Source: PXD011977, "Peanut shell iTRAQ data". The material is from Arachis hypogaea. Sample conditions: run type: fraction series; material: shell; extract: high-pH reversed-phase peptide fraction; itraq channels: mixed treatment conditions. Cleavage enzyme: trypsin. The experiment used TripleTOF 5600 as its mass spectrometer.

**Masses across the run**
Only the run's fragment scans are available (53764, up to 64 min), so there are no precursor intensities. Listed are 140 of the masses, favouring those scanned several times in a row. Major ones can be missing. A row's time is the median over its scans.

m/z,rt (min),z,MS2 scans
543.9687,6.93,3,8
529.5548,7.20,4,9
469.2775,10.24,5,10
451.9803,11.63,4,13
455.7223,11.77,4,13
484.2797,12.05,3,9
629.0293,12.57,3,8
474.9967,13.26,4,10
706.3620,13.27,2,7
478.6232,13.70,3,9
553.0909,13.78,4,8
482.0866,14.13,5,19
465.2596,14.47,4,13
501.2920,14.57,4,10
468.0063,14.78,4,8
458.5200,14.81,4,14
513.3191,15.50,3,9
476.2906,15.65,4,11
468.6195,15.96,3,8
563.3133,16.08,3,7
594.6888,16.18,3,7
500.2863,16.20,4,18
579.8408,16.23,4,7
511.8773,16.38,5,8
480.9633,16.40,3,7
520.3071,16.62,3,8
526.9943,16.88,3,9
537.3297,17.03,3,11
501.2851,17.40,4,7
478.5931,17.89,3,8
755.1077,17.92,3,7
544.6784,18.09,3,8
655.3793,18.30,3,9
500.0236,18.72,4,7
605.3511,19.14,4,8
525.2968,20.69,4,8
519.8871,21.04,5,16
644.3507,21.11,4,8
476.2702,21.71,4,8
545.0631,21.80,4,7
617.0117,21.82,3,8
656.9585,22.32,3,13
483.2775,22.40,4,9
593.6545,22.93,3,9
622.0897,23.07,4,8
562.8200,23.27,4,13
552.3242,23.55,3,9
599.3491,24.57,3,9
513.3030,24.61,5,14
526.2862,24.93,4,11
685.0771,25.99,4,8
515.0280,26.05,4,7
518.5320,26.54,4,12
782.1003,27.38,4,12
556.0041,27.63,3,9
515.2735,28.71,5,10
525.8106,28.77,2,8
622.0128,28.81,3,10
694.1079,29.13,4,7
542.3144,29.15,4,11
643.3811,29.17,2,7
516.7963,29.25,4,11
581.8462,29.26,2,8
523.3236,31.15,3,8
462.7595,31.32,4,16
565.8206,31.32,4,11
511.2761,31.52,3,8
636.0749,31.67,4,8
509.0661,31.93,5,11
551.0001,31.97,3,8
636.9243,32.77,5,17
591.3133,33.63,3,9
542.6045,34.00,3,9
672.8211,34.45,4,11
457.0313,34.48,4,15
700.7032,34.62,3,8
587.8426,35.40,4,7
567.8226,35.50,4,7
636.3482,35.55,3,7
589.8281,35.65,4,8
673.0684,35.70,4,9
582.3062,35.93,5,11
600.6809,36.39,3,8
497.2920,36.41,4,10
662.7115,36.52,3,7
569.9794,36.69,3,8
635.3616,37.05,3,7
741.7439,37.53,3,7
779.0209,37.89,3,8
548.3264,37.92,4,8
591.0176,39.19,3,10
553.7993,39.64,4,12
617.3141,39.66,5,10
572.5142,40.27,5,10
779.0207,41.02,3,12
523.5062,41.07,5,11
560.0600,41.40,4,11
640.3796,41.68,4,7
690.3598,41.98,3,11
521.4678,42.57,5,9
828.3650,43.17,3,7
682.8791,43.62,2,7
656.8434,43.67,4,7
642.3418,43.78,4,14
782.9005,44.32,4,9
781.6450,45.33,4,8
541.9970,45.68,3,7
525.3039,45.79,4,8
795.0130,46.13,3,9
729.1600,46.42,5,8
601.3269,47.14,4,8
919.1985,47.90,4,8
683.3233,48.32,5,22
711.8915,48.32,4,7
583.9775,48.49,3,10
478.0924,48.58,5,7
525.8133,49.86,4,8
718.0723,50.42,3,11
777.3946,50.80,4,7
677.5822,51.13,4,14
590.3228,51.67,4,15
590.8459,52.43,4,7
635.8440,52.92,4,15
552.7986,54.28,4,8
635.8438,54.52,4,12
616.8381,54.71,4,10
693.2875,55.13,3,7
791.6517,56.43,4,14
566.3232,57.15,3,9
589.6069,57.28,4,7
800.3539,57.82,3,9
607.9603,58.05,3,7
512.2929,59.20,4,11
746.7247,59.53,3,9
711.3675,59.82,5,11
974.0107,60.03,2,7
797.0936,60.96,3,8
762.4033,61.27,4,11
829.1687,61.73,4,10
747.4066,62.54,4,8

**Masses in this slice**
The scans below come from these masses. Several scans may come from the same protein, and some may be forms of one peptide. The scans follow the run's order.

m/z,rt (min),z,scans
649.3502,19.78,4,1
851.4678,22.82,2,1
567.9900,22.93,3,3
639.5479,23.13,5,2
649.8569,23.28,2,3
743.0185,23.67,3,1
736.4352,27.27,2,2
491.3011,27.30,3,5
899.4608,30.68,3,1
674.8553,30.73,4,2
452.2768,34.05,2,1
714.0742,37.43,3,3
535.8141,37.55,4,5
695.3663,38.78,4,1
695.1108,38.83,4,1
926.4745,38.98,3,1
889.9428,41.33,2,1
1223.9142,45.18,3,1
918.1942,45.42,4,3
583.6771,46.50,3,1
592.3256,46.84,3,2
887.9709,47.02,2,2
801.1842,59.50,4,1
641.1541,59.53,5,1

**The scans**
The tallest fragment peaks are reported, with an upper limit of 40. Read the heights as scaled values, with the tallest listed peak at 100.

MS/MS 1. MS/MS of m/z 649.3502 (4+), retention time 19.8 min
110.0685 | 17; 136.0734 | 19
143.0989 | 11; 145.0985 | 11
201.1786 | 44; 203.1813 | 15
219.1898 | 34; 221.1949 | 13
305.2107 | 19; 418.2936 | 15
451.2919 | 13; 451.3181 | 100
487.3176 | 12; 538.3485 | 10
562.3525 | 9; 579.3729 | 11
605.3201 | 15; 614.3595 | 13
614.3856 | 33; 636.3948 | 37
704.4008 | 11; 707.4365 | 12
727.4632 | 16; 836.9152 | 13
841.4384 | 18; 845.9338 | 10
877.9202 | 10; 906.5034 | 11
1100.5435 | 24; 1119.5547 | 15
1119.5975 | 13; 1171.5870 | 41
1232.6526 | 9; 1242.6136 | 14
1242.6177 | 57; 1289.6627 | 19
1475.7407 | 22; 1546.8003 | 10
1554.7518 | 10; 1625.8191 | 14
Fragment matches:
451.3181,y1
614.3856,y2
727.4632,y3
605.3201,b3
704.4008,b4
841.4384,b5
1100.5435,b7
1171.5870,b8
1242.6177,b9
1554.7518,b12
1625.8191,b13
877.9202,b14++
110.0685,imm H
136.0734,imm Y
305.2107,intact tag
Proposed peptide: (itraq8)-GQDVHMQAAPSQAELLYK(itraq8) 0.99
Probable second peptide in the scan: (itraq8)-TVGHAGYELGADASGVVAGGAK(itraq8) (4+), giving b3 562.3525, y3 579.3729, y4 636.3948, y5 707.4365, b9 1232.6526, b12 1475.7407

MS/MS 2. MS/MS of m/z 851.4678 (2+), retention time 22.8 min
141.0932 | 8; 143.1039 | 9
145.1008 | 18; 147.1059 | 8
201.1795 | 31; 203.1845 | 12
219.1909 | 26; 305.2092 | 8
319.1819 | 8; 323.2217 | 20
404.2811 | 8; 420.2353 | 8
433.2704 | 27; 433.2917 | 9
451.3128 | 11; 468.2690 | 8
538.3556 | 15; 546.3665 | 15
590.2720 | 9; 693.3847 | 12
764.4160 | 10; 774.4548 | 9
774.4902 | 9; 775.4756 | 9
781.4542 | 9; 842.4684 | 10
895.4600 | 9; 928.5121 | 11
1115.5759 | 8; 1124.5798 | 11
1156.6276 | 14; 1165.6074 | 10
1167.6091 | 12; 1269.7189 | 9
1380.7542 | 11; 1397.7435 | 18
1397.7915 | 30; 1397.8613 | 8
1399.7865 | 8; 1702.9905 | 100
Fragment matches:
451.3128,y1
538.3556,y2
781.4542,y4
928.5121,y5
1156.6276,y7
1269.7189,y8
433.2704,b1
546.3665,b2
774.4548,b4
764.4160,y4-NH3
842.4684,prec-H2O++
Proposed peptide: (itraq8)-QLLDFNESK(itraq8) 0.99

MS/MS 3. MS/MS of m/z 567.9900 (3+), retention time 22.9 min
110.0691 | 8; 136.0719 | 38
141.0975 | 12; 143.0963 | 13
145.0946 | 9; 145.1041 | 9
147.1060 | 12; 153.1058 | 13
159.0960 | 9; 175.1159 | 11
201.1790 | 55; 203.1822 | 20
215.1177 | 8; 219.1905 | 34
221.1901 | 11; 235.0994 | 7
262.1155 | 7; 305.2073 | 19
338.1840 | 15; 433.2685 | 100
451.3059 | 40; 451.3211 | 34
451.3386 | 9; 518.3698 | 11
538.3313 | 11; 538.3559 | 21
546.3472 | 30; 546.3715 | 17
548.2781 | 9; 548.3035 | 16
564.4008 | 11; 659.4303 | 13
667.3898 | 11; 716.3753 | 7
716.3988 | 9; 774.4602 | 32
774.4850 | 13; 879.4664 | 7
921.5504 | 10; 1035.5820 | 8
The same neutral mass as scan 2, at another charge and at about the same time. Recurring here: scan 2's b1, b4, y1 and y2.
Fragment matches:
451.3211,y1
538.3559,y2
667.3898,y3
433.2685,b1
546.3472,b2
659.4303,b3
774.4602,b4
921.5504,b5
1035.5820,b6
518.3698,a2
Proposed peptide: (itraq8)-QLLDFNESK(itraq8) 0.99

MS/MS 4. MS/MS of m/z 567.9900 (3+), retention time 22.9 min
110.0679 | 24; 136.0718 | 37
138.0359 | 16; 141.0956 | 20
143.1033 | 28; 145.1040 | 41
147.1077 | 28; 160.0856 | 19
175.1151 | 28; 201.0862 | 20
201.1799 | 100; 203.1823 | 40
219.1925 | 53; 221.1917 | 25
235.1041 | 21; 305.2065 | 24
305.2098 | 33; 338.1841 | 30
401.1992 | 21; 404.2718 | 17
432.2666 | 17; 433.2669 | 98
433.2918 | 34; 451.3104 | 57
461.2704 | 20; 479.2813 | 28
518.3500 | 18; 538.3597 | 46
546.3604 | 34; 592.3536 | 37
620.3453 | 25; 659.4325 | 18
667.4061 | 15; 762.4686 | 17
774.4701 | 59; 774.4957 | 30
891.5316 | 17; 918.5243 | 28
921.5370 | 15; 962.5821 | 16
The same precursor as scan 3 and at about the same time. Shared peaks include scan 3's b1, b2, b3, b4, b5, y1 and y2.
Fragment matches:
451.3104,y1
538.3597,y2
667.4061,y3
433.2669,b1
546.3604,b2
659.4325,b3
774.4701,b4
921.5370,b5
Proposed peptide: (itraq8)-QLLDFNESK(itraq8) 0.99

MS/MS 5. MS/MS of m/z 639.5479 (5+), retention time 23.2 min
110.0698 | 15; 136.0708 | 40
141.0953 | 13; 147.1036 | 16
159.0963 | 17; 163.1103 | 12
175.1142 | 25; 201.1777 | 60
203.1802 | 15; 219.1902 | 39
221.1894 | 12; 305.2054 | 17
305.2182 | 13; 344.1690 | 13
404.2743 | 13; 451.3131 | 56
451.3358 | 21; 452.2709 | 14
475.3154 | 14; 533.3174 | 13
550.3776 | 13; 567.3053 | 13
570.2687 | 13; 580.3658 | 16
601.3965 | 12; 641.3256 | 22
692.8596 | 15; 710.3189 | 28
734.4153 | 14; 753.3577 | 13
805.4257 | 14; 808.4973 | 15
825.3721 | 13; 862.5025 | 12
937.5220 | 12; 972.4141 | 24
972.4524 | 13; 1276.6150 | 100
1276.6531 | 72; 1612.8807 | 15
Fragment matches:
451.3131,y1
404.2743,b1
475.3154,b2
937.5220,b6
Proposed peptide: (itraq8)-VAYVAEEPAPAK(itraq8)PSFNDQGYK(itraq8) 0.90

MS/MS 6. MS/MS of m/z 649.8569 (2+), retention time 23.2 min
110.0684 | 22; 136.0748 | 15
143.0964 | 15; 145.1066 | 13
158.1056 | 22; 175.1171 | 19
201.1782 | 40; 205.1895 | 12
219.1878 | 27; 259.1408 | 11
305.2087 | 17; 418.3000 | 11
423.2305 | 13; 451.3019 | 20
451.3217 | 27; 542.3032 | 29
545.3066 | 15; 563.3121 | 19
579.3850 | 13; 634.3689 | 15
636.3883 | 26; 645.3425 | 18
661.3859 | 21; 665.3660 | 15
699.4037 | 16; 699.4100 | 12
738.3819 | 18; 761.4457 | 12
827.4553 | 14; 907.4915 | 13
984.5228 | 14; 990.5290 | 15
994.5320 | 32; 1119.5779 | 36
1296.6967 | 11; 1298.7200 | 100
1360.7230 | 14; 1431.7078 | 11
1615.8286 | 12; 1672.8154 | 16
Fragment matches:
175.1171,y1
423.2305,y3
665.3660,y5
907.4915,y7
634.3689,b3
259.1408,y2-NH3
1298.7200,prec
305.2087,intact tag
Proposed peptide: (itraq8)-SLEIEFTR 0.90

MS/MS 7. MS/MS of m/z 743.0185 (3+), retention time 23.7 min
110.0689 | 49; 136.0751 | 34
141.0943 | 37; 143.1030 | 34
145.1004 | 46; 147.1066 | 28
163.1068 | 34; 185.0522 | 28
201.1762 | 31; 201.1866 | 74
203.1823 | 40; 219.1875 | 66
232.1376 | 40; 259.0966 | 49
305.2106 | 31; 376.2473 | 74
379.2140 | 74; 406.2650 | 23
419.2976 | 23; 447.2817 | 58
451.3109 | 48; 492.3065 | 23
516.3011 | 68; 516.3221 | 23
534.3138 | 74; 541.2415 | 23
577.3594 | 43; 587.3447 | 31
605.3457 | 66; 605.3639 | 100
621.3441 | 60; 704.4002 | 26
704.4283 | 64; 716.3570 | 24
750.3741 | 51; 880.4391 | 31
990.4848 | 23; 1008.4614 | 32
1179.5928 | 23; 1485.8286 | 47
Fragment matches: none
Proposed peptide: none found

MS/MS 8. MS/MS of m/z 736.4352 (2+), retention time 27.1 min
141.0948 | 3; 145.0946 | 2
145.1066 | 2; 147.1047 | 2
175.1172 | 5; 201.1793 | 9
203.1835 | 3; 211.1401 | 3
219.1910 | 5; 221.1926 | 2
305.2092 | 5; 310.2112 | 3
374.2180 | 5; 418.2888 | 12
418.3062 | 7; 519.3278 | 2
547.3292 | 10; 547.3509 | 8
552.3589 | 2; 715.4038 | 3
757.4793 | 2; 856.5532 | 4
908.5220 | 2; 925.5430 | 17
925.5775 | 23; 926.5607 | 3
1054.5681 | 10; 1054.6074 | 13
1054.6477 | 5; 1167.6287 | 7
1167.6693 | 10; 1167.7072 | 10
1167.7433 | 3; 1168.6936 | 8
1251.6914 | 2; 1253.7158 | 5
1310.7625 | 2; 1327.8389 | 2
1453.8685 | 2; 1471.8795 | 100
Fragment matches:
175.1172,y1
374.2180,y3
715.4038,y6
925.5430,y8
1054.6074,y9
418.2888,b1
547.3292,b2
757.4793,b4
856.5532,b5
908.5220,y8-NH3
1471.8795,prec
310.2112,int. PLV
305.2092,intact tag
Proposed peptide: (itraq8)-LEPLVIEQAR 0.99

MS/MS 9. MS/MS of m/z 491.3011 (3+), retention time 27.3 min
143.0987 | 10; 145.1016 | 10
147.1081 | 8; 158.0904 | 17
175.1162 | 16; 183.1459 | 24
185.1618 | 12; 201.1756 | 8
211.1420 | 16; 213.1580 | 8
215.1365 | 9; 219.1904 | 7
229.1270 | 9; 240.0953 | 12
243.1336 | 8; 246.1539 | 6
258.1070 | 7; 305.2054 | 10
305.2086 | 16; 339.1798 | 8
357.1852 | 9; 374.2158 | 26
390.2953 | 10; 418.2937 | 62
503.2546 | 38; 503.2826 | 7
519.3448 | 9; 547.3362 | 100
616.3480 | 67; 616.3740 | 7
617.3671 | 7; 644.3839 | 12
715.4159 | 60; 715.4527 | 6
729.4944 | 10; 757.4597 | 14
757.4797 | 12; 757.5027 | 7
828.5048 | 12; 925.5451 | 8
Same neutral mass as scan 8, in a different charge state and at about the same time. Shared peaks include scan 8's b1, b2, b4, y1, y3, y6 and y8.
Fragment matches:
175.1162,y1
246.1539,y2
374.2158,y3
503.2546,y4
616.3480,y5
715.4159,y6
828.5048,y7
925.5451,y8
418.2937,b1
547.3362,b2
644.3839,b3
757.4797,b4
158.0904,y1-NH3
229.1270,y2-NH3
357.1852,y3-NH3
390.2953,a1
519.3448,a2
211.1420,int. PL
213.1580,int. LV
215.1365,int. IE-CO
240.0953,int. EQ-H2O
243.1336,int. IE
258.1070,int. EQ
Proposed peptide: (itraq8)-LEPLVIEQAR 0.99

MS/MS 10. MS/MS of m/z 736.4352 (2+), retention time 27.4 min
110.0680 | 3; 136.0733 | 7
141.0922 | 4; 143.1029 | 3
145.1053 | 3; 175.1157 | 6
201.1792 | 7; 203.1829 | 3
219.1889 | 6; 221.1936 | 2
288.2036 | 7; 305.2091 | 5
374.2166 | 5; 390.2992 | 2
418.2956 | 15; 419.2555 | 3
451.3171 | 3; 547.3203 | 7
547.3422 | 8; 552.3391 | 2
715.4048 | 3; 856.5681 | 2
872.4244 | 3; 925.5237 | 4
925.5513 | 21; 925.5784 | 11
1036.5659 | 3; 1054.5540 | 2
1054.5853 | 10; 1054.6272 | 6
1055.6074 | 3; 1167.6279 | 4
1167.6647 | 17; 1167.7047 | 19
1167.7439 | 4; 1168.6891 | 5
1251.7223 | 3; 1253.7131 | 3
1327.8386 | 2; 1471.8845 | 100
Same precursor as scan 8 and at about the same time. Shared peaks include scan 8's b1, b2, y1, y3, y6, y8 and y9.
Fragment matches:
175.1157,y1
374.2166,y3
715.4048,y6
925.5513,y8
1054.5853,y9
418.2956,b1
547.3422,b2
1036.5659,y9-H2O
390.2992,a1
552.3391,int. PLVIE
305.2091,intact tag
Proposed peptide: (itraq8)-LEPLVIEQAR 0.99

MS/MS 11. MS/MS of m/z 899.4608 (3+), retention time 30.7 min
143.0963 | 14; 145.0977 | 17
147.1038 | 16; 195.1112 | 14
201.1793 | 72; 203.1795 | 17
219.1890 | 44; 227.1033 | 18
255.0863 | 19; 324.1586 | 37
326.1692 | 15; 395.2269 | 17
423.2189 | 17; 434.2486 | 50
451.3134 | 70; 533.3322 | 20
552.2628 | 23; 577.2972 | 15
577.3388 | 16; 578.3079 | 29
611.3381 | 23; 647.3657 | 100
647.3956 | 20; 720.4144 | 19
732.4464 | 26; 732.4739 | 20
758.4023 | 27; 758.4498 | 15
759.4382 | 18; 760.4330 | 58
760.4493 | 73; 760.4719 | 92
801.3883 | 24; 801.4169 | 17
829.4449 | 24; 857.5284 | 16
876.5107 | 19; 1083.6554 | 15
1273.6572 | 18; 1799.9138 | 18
Fragment matches:
451.3134,y1
611.3381,y2
758.4023,y3
829.4449,y4
434.2486,b1
533.3322,b2
647.3657,b3
760.4493,b4
732.4464,a4
326.1692,int. PEV
423.2189,int. PPEV
552.2628,int. PPEVE
Proposed peptide: (itraq8)-EVNLPPEVEIGSGNQAFC(cam)K(itraq8) 0.90

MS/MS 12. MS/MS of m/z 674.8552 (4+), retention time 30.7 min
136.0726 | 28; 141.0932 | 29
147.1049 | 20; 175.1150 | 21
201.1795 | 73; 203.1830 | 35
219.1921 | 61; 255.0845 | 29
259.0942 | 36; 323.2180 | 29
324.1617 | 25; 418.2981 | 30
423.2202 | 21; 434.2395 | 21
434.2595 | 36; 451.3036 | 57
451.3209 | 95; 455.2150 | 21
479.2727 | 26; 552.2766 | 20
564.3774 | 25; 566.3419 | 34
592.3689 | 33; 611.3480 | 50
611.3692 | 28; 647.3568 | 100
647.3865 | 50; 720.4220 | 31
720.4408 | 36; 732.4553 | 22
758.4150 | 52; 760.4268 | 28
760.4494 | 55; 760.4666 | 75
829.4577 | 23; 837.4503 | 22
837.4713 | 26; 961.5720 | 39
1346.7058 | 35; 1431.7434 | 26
Same neutral mass as scan 11, in a different charge state and at about the same time. The peaks in common include that scan's b1, b3, b4, y1, y2, y3 and y4.
Fragment matches:
451.3209,y1
611.3480,y2
758.4150,y3
829.4577,y4
434.2595,b1
647.3568,b3
760.4494,b4
732.4553,a4
423.2202,int. PPEV
455.2150,int. PEVE
Proposed peptide: (itraq8)-EVNLPPEVEIGSGNQAFC(cam)K(itraq8) 0.90

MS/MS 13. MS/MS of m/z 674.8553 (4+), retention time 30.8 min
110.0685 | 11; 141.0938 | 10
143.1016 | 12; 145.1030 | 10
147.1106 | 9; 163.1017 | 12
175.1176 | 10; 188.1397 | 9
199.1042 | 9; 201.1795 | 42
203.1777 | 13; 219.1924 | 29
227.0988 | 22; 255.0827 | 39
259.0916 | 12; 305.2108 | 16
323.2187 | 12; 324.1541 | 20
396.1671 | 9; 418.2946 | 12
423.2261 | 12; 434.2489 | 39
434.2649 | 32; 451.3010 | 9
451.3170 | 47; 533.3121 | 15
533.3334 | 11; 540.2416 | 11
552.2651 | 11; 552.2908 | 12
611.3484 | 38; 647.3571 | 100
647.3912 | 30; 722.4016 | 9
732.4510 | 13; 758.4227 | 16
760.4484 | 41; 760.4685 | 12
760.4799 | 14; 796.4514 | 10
Same precursor as scan 12 and at about the same time. Recurring here: that scan's b1, b3, b4, y1, y2 and y3.
Fragment matches:
451.3170,y1
611.3484,y2
758.4227,y3
434.2489,b1
533.3334,b2
647.3571,b3
760.4484,b4
732.4510,a4
324.1541,int. PPE
423.2261,int. PPEV
552.2651,int. PPEVE
305.2108,intact tag
Proposed peptide: (itraq8)-EVNLPPEVEIGSGNQAFC(cam)K(itraq8) 0.90

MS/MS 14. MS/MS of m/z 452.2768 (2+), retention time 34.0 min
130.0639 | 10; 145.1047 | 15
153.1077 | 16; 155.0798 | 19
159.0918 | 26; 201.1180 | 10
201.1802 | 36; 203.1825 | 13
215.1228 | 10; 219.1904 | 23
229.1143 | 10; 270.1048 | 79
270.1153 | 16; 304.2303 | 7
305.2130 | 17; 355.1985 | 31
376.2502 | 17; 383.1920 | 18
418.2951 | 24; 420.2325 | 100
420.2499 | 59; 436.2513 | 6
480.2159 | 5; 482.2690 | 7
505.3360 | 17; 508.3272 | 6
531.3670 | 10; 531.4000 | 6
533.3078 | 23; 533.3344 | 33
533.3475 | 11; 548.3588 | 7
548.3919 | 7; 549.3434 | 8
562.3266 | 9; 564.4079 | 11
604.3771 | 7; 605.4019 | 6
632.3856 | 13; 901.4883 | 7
Fragment matches: none
Proposed peptide: no peptide assigned

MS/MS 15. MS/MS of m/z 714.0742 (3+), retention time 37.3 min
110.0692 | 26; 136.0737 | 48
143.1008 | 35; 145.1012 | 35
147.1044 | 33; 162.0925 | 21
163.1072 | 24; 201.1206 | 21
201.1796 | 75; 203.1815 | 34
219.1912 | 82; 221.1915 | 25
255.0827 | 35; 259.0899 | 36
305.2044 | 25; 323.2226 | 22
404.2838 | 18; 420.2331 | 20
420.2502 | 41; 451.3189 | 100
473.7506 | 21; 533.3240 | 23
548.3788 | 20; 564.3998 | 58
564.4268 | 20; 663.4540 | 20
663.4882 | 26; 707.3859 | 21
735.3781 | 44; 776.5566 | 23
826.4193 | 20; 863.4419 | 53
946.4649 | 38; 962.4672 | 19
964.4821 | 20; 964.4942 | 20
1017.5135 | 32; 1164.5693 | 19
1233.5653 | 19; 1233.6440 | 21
Fragment matches:
451.3189,y1
564.3998,y2
776.5566,y4
533.3240,b2
735.3781,b4
863.4419,b5
964.4942,b6
1164.5693,b8
1017.5135,b7-H2O
707.3859,a4
Proposed peptide: (itraq8)-DISDQTAESLLVLK(itraq8) 0.99

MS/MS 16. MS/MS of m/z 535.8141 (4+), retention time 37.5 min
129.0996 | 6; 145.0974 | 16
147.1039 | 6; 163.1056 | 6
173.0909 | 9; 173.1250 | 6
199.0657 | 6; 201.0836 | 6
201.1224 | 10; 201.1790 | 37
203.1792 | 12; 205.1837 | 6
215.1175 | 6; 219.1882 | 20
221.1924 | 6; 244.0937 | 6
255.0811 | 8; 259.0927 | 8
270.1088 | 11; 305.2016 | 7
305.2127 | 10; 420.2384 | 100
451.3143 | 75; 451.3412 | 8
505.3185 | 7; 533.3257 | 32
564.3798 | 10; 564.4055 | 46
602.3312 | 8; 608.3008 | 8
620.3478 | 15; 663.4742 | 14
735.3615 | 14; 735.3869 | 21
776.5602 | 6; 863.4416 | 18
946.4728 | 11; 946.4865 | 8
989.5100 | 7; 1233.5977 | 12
Same neutral mass as scan 15, at another charge and at about the same time. The peaks in common include that scan's b2, b4, b5, y1, y2 and y4.
Fragment matches:
451.3143,y1
564.4055,y2
663.4742,y3
776.5602,y4
420.2384,b1
533.3257,b2
620.3478,b3
735.3869,b4
863.4416,b5
946.4728,b6-H2O
1233.5977,b9-H2O
145.0974,int. TA-CO
173.0909,int. TA
201.1224,int. IS
244.0937,int. DQ
305.2127,intact tag
Proposed peptide: (itraq8)-DISDQTAESLLVLK(itraq8) 0.99

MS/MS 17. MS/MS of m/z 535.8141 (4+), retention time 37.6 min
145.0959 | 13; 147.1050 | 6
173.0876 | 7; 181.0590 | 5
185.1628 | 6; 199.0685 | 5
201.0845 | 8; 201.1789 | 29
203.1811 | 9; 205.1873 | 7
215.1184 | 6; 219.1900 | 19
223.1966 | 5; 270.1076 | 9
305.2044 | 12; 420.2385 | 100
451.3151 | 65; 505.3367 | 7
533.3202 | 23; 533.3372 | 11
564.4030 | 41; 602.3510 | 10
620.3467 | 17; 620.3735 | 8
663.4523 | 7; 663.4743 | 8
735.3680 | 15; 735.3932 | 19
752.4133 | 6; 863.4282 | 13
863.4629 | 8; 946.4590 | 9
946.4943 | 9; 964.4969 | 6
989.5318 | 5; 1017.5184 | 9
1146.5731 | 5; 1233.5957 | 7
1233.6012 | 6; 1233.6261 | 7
Same precursor as scan 16 and at about the same time. Shared peaks include scan 16's b1, b2, b3, b4, b5, y1, y2 and y3.
Fragment matches:
451.3151,y1
564.4030,y2
663.4743,y3
420.2385,b1
533.3202,b2
620.3467,b3
735.3932,b4
863.4282,b5
964.4969,b6
602.3510,b3-H2O
946.4943,b6-H2O
1017.5184,b7-H2O
1146.5731,b8-H2O
1233.5957,b9-H2O
505.3367,a2
201.0845,int. AE
Proposed peptide: (itraq8)-DISDQTAESLLVLK(itraq8) 0.99

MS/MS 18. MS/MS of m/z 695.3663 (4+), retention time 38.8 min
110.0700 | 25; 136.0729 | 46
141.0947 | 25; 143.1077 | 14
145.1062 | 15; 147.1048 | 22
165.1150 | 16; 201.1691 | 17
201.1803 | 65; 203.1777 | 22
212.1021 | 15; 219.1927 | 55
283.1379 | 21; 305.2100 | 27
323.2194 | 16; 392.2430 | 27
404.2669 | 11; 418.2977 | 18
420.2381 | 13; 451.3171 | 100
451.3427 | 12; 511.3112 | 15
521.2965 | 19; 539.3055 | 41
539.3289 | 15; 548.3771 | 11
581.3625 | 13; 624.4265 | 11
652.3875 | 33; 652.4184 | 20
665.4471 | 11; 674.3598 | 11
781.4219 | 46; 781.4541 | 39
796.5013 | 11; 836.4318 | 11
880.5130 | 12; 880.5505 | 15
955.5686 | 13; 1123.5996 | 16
Fragment matches:
451.3171,y1
665.4471,y3
796.5013,y4
392.2430,b1
539.3055,b2
652.3875,b3
781.4541,b4
880.5130,b5
1123.5996,b7
521.2965,b2-H2O
511.3112,a2
305.2100,intact tag
Proposed peptide: (itraq8)-SFIEVNEEGTEAAAASAMTIK(itraq8) with an M+1 precursor 0.85

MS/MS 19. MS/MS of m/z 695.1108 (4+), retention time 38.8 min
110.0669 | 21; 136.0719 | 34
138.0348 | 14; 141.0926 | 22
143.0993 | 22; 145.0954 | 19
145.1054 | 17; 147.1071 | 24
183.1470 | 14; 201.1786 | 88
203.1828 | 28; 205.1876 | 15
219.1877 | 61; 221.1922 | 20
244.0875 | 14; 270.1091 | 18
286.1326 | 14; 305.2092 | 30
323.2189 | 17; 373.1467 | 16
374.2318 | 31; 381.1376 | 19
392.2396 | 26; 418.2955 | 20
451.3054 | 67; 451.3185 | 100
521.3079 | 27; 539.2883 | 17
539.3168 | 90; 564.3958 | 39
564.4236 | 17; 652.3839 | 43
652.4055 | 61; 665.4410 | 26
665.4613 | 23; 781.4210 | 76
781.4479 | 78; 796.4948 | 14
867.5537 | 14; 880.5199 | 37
Fragment matches:
451.3185,y1
564.3958,y2
665.4410,y3
796.4948,y4
392.2396,b1
539.3168,b2
652.4055,b3
781.4479,b4
880.5199,b5
521.3079,b2-H2O
Proposed peptide: (itraq8)-SFIEVNEEGTEAAAASAMTIK(itraq8) 0.90

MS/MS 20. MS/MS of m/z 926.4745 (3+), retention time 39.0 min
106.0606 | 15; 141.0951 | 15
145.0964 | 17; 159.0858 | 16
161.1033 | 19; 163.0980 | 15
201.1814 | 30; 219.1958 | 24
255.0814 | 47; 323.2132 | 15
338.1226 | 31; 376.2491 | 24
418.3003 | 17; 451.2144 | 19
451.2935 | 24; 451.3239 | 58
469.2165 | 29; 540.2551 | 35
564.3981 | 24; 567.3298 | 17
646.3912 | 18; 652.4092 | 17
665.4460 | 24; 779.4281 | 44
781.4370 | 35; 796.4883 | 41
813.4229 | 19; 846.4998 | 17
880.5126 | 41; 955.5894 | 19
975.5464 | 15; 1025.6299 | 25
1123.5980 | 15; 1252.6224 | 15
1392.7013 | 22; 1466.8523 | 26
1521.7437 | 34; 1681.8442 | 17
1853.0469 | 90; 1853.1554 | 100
The same neutral mass as scan 19, at another charge and at about the same time. Shared peaks include scan 19's b3, b4, b5, y1, y2, y3 and y4.
Fragment matches:
451.3239,y1
564.3981,y2
665.4460,y3
796.4883,y4
652.4092,b3
781.4370,b4
880.5126,b5
1123.5980,b7
1252.6224,b8
1681.8442,b13
1392.7013,b10-H2O
1521.7437,b11-H2O
Proposed peptide: (itraq8)-SFIEVNEEGTEAAAASAMTIK(itraq8) 0.99

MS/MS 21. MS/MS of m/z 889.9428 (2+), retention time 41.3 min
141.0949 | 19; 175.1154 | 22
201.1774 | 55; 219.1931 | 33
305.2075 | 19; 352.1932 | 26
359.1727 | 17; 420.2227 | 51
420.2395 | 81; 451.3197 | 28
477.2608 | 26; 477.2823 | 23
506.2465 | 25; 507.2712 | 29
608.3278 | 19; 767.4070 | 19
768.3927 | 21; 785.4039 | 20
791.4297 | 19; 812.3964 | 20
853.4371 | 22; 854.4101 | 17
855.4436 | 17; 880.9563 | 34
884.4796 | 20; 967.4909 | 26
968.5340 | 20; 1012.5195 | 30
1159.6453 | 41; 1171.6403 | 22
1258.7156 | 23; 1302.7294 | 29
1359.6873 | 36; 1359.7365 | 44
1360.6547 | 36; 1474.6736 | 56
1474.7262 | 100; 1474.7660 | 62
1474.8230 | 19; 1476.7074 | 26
Fragment matches:
854.4101,y7
967.4909,y8
1359.6873,y12
420.2395,b1
507.2712,b2
608.3278,b3
812.3964,b5
1012.5195,b7
880.9563,prec-H2O++
359.1727,int. PFN
Proposed peptide: (itraq8)-DSTGFLSPFNFSR 0.95; alternatively (itraq8)-DTSGFLSPFNFSR 0.05

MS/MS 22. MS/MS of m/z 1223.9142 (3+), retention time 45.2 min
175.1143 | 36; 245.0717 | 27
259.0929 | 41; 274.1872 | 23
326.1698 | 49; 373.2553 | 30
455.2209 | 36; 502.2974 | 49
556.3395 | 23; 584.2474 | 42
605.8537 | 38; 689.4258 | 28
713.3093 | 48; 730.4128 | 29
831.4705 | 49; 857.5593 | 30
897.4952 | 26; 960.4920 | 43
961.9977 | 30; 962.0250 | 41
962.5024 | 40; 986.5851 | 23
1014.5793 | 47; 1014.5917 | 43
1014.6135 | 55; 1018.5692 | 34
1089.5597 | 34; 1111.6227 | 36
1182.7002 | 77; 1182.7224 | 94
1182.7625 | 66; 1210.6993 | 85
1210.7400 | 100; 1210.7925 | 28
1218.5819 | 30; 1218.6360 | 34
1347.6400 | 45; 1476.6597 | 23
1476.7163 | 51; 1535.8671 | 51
Fragment matches:
274.1872,y2
373.2553,y3
502.2974,y4
730.4128,y6
831.4705,y7
960.4920,y8
1089.5597,y9
1218.5819,y10
1347.6400,y11
1476.6597,y12
689.4258,b3
1014.5917,b6
1111.6227,b7
1210.6993,b8
605.8537,b8++
1535.8671,b11
897.4952,b13++
961.9977,b14++
259.0929,int. EE
326.1698,int. EPV
962.5024,b14++ 13C
Proposed peptide: (itraq8)-VREPVEPVPLDEEEISAEEEEETIDEVVR 0.99

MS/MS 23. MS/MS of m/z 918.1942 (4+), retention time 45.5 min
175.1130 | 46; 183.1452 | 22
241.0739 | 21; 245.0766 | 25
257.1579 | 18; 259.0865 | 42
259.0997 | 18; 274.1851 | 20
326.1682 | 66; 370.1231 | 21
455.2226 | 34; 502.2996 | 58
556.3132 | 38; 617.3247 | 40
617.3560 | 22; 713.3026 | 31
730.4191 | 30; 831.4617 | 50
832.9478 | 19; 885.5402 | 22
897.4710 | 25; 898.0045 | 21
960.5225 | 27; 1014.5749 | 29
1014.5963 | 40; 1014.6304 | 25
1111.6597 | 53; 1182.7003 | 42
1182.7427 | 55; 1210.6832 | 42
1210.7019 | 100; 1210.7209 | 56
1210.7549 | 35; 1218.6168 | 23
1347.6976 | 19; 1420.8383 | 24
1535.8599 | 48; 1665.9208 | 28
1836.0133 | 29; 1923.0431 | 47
Same neutral mass as scan 22, in a different charge state and at about the same time. Shared peaks include that scan's b6, b8, b11, y2, y4, y6 and y7.
Fragment matches:
274.1851,y2
502.2996,y4
617.3247,y5
730.4191,y6
831.4617,y7
885.5402,b5
1014.5963,b6
1111.6597,b7
556.3132,b7++
1210.7019,b8
1420.8383,b10
1535.8599,b11
832.9478,b12++
897.4710,b13++
257.1579,y2-NH3
1182.7003,a8
245.0766,int. DE
326.1682,int. EPV
Proposed peptide: (itraq8)-VREPVEPVPLDEEEISAEEEEETIDEVVR 0.90

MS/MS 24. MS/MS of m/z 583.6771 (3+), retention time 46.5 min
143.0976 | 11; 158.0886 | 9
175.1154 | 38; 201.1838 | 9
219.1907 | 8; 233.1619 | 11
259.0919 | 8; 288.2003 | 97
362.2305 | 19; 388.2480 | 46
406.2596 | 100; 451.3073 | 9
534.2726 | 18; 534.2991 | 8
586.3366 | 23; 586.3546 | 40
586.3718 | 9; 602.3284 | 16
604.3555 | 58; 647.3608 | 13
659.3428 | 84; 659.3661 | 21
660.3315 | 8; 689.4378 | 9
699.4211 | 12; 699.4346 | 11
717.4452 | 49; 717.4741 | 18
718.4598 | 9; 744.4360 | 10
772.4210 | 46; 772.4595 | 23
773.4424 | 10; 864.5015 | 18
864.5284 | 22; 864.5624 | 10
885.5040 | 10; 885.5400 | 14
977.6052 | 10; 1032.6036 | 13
Fragment matches:
175.1154,y1
288.2003,y2
602.3284,y5
659.3428,y6
772.4210,y7
885.5040,y8
1032.6036,y9
406.2596,b1
604.3555,b3
717.4452,b4
864.5015,b5
977.6052,b6
158.0886,y1-NH3
586.3546,b3-H2O
699.4346,b4-H2O
Proposed peptide: (itraq8)-TPTLFLLGAQDLR 0.99

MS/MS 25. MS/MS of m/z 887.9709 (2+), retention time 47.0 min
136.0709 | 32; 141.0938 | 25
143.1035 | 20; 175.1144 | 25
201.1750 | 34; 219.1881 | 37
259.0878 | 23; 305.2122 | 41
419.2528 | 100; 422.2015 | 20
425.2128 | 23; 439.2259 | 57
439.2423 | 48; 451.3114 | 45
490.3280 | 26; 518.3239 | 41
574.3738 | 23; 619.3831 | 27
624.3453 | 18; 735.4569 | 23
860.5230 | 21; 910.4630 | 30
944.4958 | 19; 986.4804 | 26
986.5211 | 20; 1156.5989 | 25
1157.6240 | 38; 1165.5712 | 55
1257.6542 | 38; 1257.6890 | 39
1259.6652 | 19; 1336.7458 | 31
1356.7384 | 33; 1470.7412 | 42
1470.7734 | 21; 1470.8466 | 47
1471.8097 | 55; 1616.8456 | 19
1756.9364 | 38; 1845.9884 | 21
Fragment matches:
439.2259,y3
986.4804,y8
1156.5989,y10
1257.6542,y11
1356.7384,y12
419.2528,b1
518.3239,b2
619.3831,b3
860.5230,b6
1336.7458,b10
422.2015,y3-NH3
490.3280,a2
305.2122,intact tag
Proposed peptide: (itraq8)-NVTGLATLFDYTR 0.99

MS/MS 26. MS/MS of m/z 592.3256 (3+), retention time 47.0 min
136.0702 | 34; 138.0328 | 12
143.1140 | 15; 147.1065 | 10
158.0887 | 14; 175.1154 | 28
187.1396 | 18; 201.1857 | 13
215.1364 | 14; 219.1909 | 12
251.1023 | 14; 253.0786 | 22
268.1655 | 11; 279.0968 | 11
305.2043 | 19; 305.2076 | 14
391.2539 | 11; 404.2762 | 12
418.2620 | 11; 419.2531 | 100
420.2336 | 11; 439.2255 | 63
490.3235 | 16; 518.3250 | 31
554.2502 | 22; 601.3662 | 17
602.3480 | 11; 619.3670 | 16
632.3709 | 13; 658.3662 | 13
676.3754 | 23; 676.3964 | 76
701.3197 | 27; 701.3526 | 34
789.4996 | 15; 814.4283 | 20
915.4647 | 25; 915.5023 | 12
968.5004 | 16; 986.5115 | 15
Same neutral mass as scan 25, in a different charge state and at about the same time. Recurring here: scan 25's b1, b2 and y3.
Fragment matches:
175.1154,y1
439.2255,y3
554.2502,y4
701.3197,y5
915.4647,y7
986.5115,y8
419.2531,b1
518.3250,b2
619.3670,b3
676.3964,b4
158.0887,y1-NH3
968.5004,y8-H2O
601.3662,b3-H2O
602.3480,b3-NH3
658.3662,b4-H2O
391.2539,a1
490.3235,a2
215.1364,int. TL
251.1023,int. DY-CO
279.0968,int. DY
Proposed peptide: (itraq8)-NVTGLATLFDYTR 0.99

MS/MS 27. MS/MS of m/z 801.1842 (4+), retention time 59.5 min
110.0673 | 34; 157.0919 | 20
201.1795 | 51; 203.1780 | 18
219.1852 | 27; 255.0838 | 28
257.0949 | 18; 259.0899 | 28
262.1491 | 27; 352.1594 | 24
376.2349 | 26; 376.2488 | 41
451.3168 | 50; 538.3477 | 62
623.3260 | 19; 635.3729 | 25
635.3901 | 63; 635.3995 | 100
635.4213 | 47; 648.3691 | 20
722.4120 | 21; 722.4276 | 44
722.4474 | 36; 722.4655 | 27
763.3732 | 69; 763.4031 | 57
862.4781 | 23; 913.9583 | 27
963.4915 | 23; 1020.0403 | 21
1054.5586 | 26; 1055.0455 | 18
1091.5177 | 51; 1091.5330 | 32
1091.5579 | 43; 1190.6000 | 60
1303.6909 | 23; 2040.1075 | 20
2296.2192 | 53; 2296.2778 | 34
Fragment matches:
451.3168,y1
538.3477,y2
635.3995,y3
722.4276,y4
376.2488,b1
648.3691,b4
763.4031,b5
1091.5330,b8
1190.6000,b9
1303.6909,b10
913.9583,b15++
963.4915,b16++
1020.0403,b17++
2296.2192,b20
1054.5586,b18-H2O++
1055.0455,b18-NH3++
352.1594,int. VDH
Proposed peptide: (itraq8)-AGSQDVNDVLTAVDHVISLGLASPSK(itraq8) 0.99

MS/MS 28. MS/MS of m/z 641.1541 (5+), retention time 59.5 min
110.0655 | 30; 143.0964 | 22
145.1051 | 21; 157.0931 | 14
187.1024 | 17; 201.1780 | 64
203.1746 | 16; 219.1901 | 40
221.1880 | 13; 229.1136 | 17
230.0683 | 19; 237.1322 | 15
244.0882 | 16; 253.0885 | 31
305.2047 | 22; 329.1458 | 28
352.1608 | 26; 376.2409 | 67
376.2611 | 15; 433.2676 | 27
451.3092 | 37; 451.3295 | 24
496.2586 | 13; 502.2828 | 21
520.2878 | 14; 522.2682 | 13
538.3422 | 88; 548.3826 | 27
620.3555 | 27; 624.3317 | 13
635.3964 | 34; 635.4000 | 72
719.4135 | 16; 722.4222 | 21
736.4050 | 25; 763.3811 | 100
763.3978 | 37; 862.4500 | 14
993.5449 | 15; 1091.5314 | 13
Same neutral mass as scan 27, at another charge and at about the same time. Shared peaks include that scan's b1, b8, y1, y2, y3 and y4.
Fragment matches:
451.3092,y1
538.3422,y2
635.4000,y3
722.4222,y4
376.2409,b1
433.2676,b2
763.3811,b5
862.4500,b6
1091.5314,b8
502.2828,b3-H2O
352.1608,int. VDH
Proposed peptide: (itraq8)-AGSQDVNDVLTAVDHVISLGLASPSK(itraq8) 0.90

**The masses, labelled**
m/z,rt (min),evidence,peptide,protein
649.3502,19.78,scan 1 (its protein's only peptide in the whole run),(itraq8)-GQDVHMQAAPSQAELLYK(itraq8),Pre-mRNA-splicing factor SLU7 (A0A444YYN1) (rests on one peptide)
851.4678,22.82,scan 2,(itraq8)-QLLDFNESK(itraq8),Signal peptide peptidase (A0A445B4H1)
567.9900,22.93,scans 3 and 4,(itraq8)-QLLDFNESK(itraq8),Signal peptide peptidase (A0A445B4H1)
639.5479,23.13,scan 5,(itraq8)-VAYVAEEPAPAK(itraq8)PSFNDQGYK(itraq8),acylaminoacyl-peptidase (A0A445AJ02)
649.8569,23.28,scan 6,(itraq8)-SLEIEFTR,Signal peptide peptidase (A0A445B4H1)
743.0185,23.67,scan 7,no label,-
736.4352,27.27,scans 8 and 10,(itraq8)-LEPLVIEQAR,Sigma 54 modulation/S30EA ribosomal protein C-terminal domain-containing protein (A0A445B6D1)
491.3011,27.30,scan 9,(itraq8)-LEPLVIEQAR,Sigma 54 modulation/S30EA ribosomal protein C-terminal domain-containing protein (A0A445B6D1)
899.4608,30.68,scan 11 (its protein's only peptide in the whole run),(itraq8)-EVNLPPEVEIGSGNQAFC(cam)K(itraq8),Uncharacterized protein (A0A444WVW5) (rests on one peptide)
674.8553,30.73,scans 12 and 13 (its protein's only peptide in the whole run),(itraq8)-EVNLPPEVEIGSGNQAFC(cam)K(itraq8),Uncharacterized protein (A0A444WVW5) (rests on one peptide)
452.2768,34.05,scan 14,no label,-
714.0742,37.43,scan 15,(itraq8)-DISDQTAESLLVLK(itraq8),Eukaryotic translation initiation factor 3 subunit I (A0A444ZSN4)
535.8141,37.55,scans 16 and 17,(itraq8)-DISDQTAESLLVLK(itraq8),Eukaryotic translation initiation factor 3 subunit I (A0A444ZSN4)
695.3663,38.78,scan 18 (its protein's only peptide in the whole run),(itraq8)-SFIEVNEEGTEAAAASAMTIK(itraq8) with an M+1 precursor,Serpin domain-containing protein (A0A445BS04) (rests on one peptide)
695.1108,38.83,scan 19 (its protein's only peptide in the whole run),(itraq8)-SFIEVNEEGTEAAAASAMTIK(itraq8),Serpin domain-containing protein (A0A445BS04) (rests on one peptide)
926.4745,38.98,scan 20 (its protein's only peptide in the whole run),(itraq8)-SFIEVNEEGTEAAAASAMTIK(itraq8),Serpin domain-containing protein (A0A445BS04) (rests on one peptide)
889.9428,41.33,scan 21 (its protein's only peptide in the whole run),(itraq8)-DSTGFLSPFNFSR,mannitol dehydrogenase (A0A444WW01) (rests on one peptide)
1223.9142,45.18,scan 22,(itraq8)-VREPVEPVPLDEEEISAEEEEETIDEVVR,Sigma 54 modulation/S30EA ribosomal protein C-terminal domain-containing protein (A0A445B6D1)
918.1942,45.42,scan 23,(itraq8)-VREPVEPVPLDEEEISAEEEEETIDEVVR,Sigma 54 modulation/S30EA ribosomal protein C-terminal domain-containing protein (A0A445B6D1)
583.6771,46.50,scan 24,(itraq8)-TPTLFLLGAQDLR,acylaminoacyl-peptidase (A0A445AJ02)
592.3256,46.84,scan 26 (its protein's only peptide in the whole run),(itraq8)-NVTGLATLFDYTR,Carboxypeptidase (A0A444ZEZ9) (rests on one peptide)
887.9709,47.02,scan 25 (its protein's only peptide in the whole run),(itraq8)-NVTGLATLFDYTR,Carboxypeptidase (A0A444ZEZ9) (rests on one peptide)
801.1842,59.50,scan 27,(itraq8)-AGSQDVNDVLTAVDHVISLGLASPSK(itraq8),acylaminoacyl-peptidase (A0A445AJ02)
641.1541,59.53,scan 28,(itraq8)-AGSQDVNDVLTAVDHVISLGLASPSK(itraq8),acylaminoacyl-peptidase (A0A445AJ02)

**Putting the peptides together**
- Scans 2, 3, 4 and 6: 2 peptides of Signal peptide peptidase (Ahy_A10g048128, A0A445B4H1). These scans cover residues 132-139 and 315-323 of its 342 residues.
- Scans 5, 24, 27 and 28: 3 peptides of acylaminoacyl-peptidase (Ahy_B02g060597, A0A445AJ02). These scans cover residues 165-185, 593-618 and 706-718 of its 772 residues.
- Scans 8, 9, 10, 22 and 23: 2 peptides of Sigma 54 modulation/S30EA ribosomal protein C-terminal domain-containing protein (Ahy_A10g048942, A0A445B6D1). These scans cover residues 191-219 and 280-289 of its 295 residues.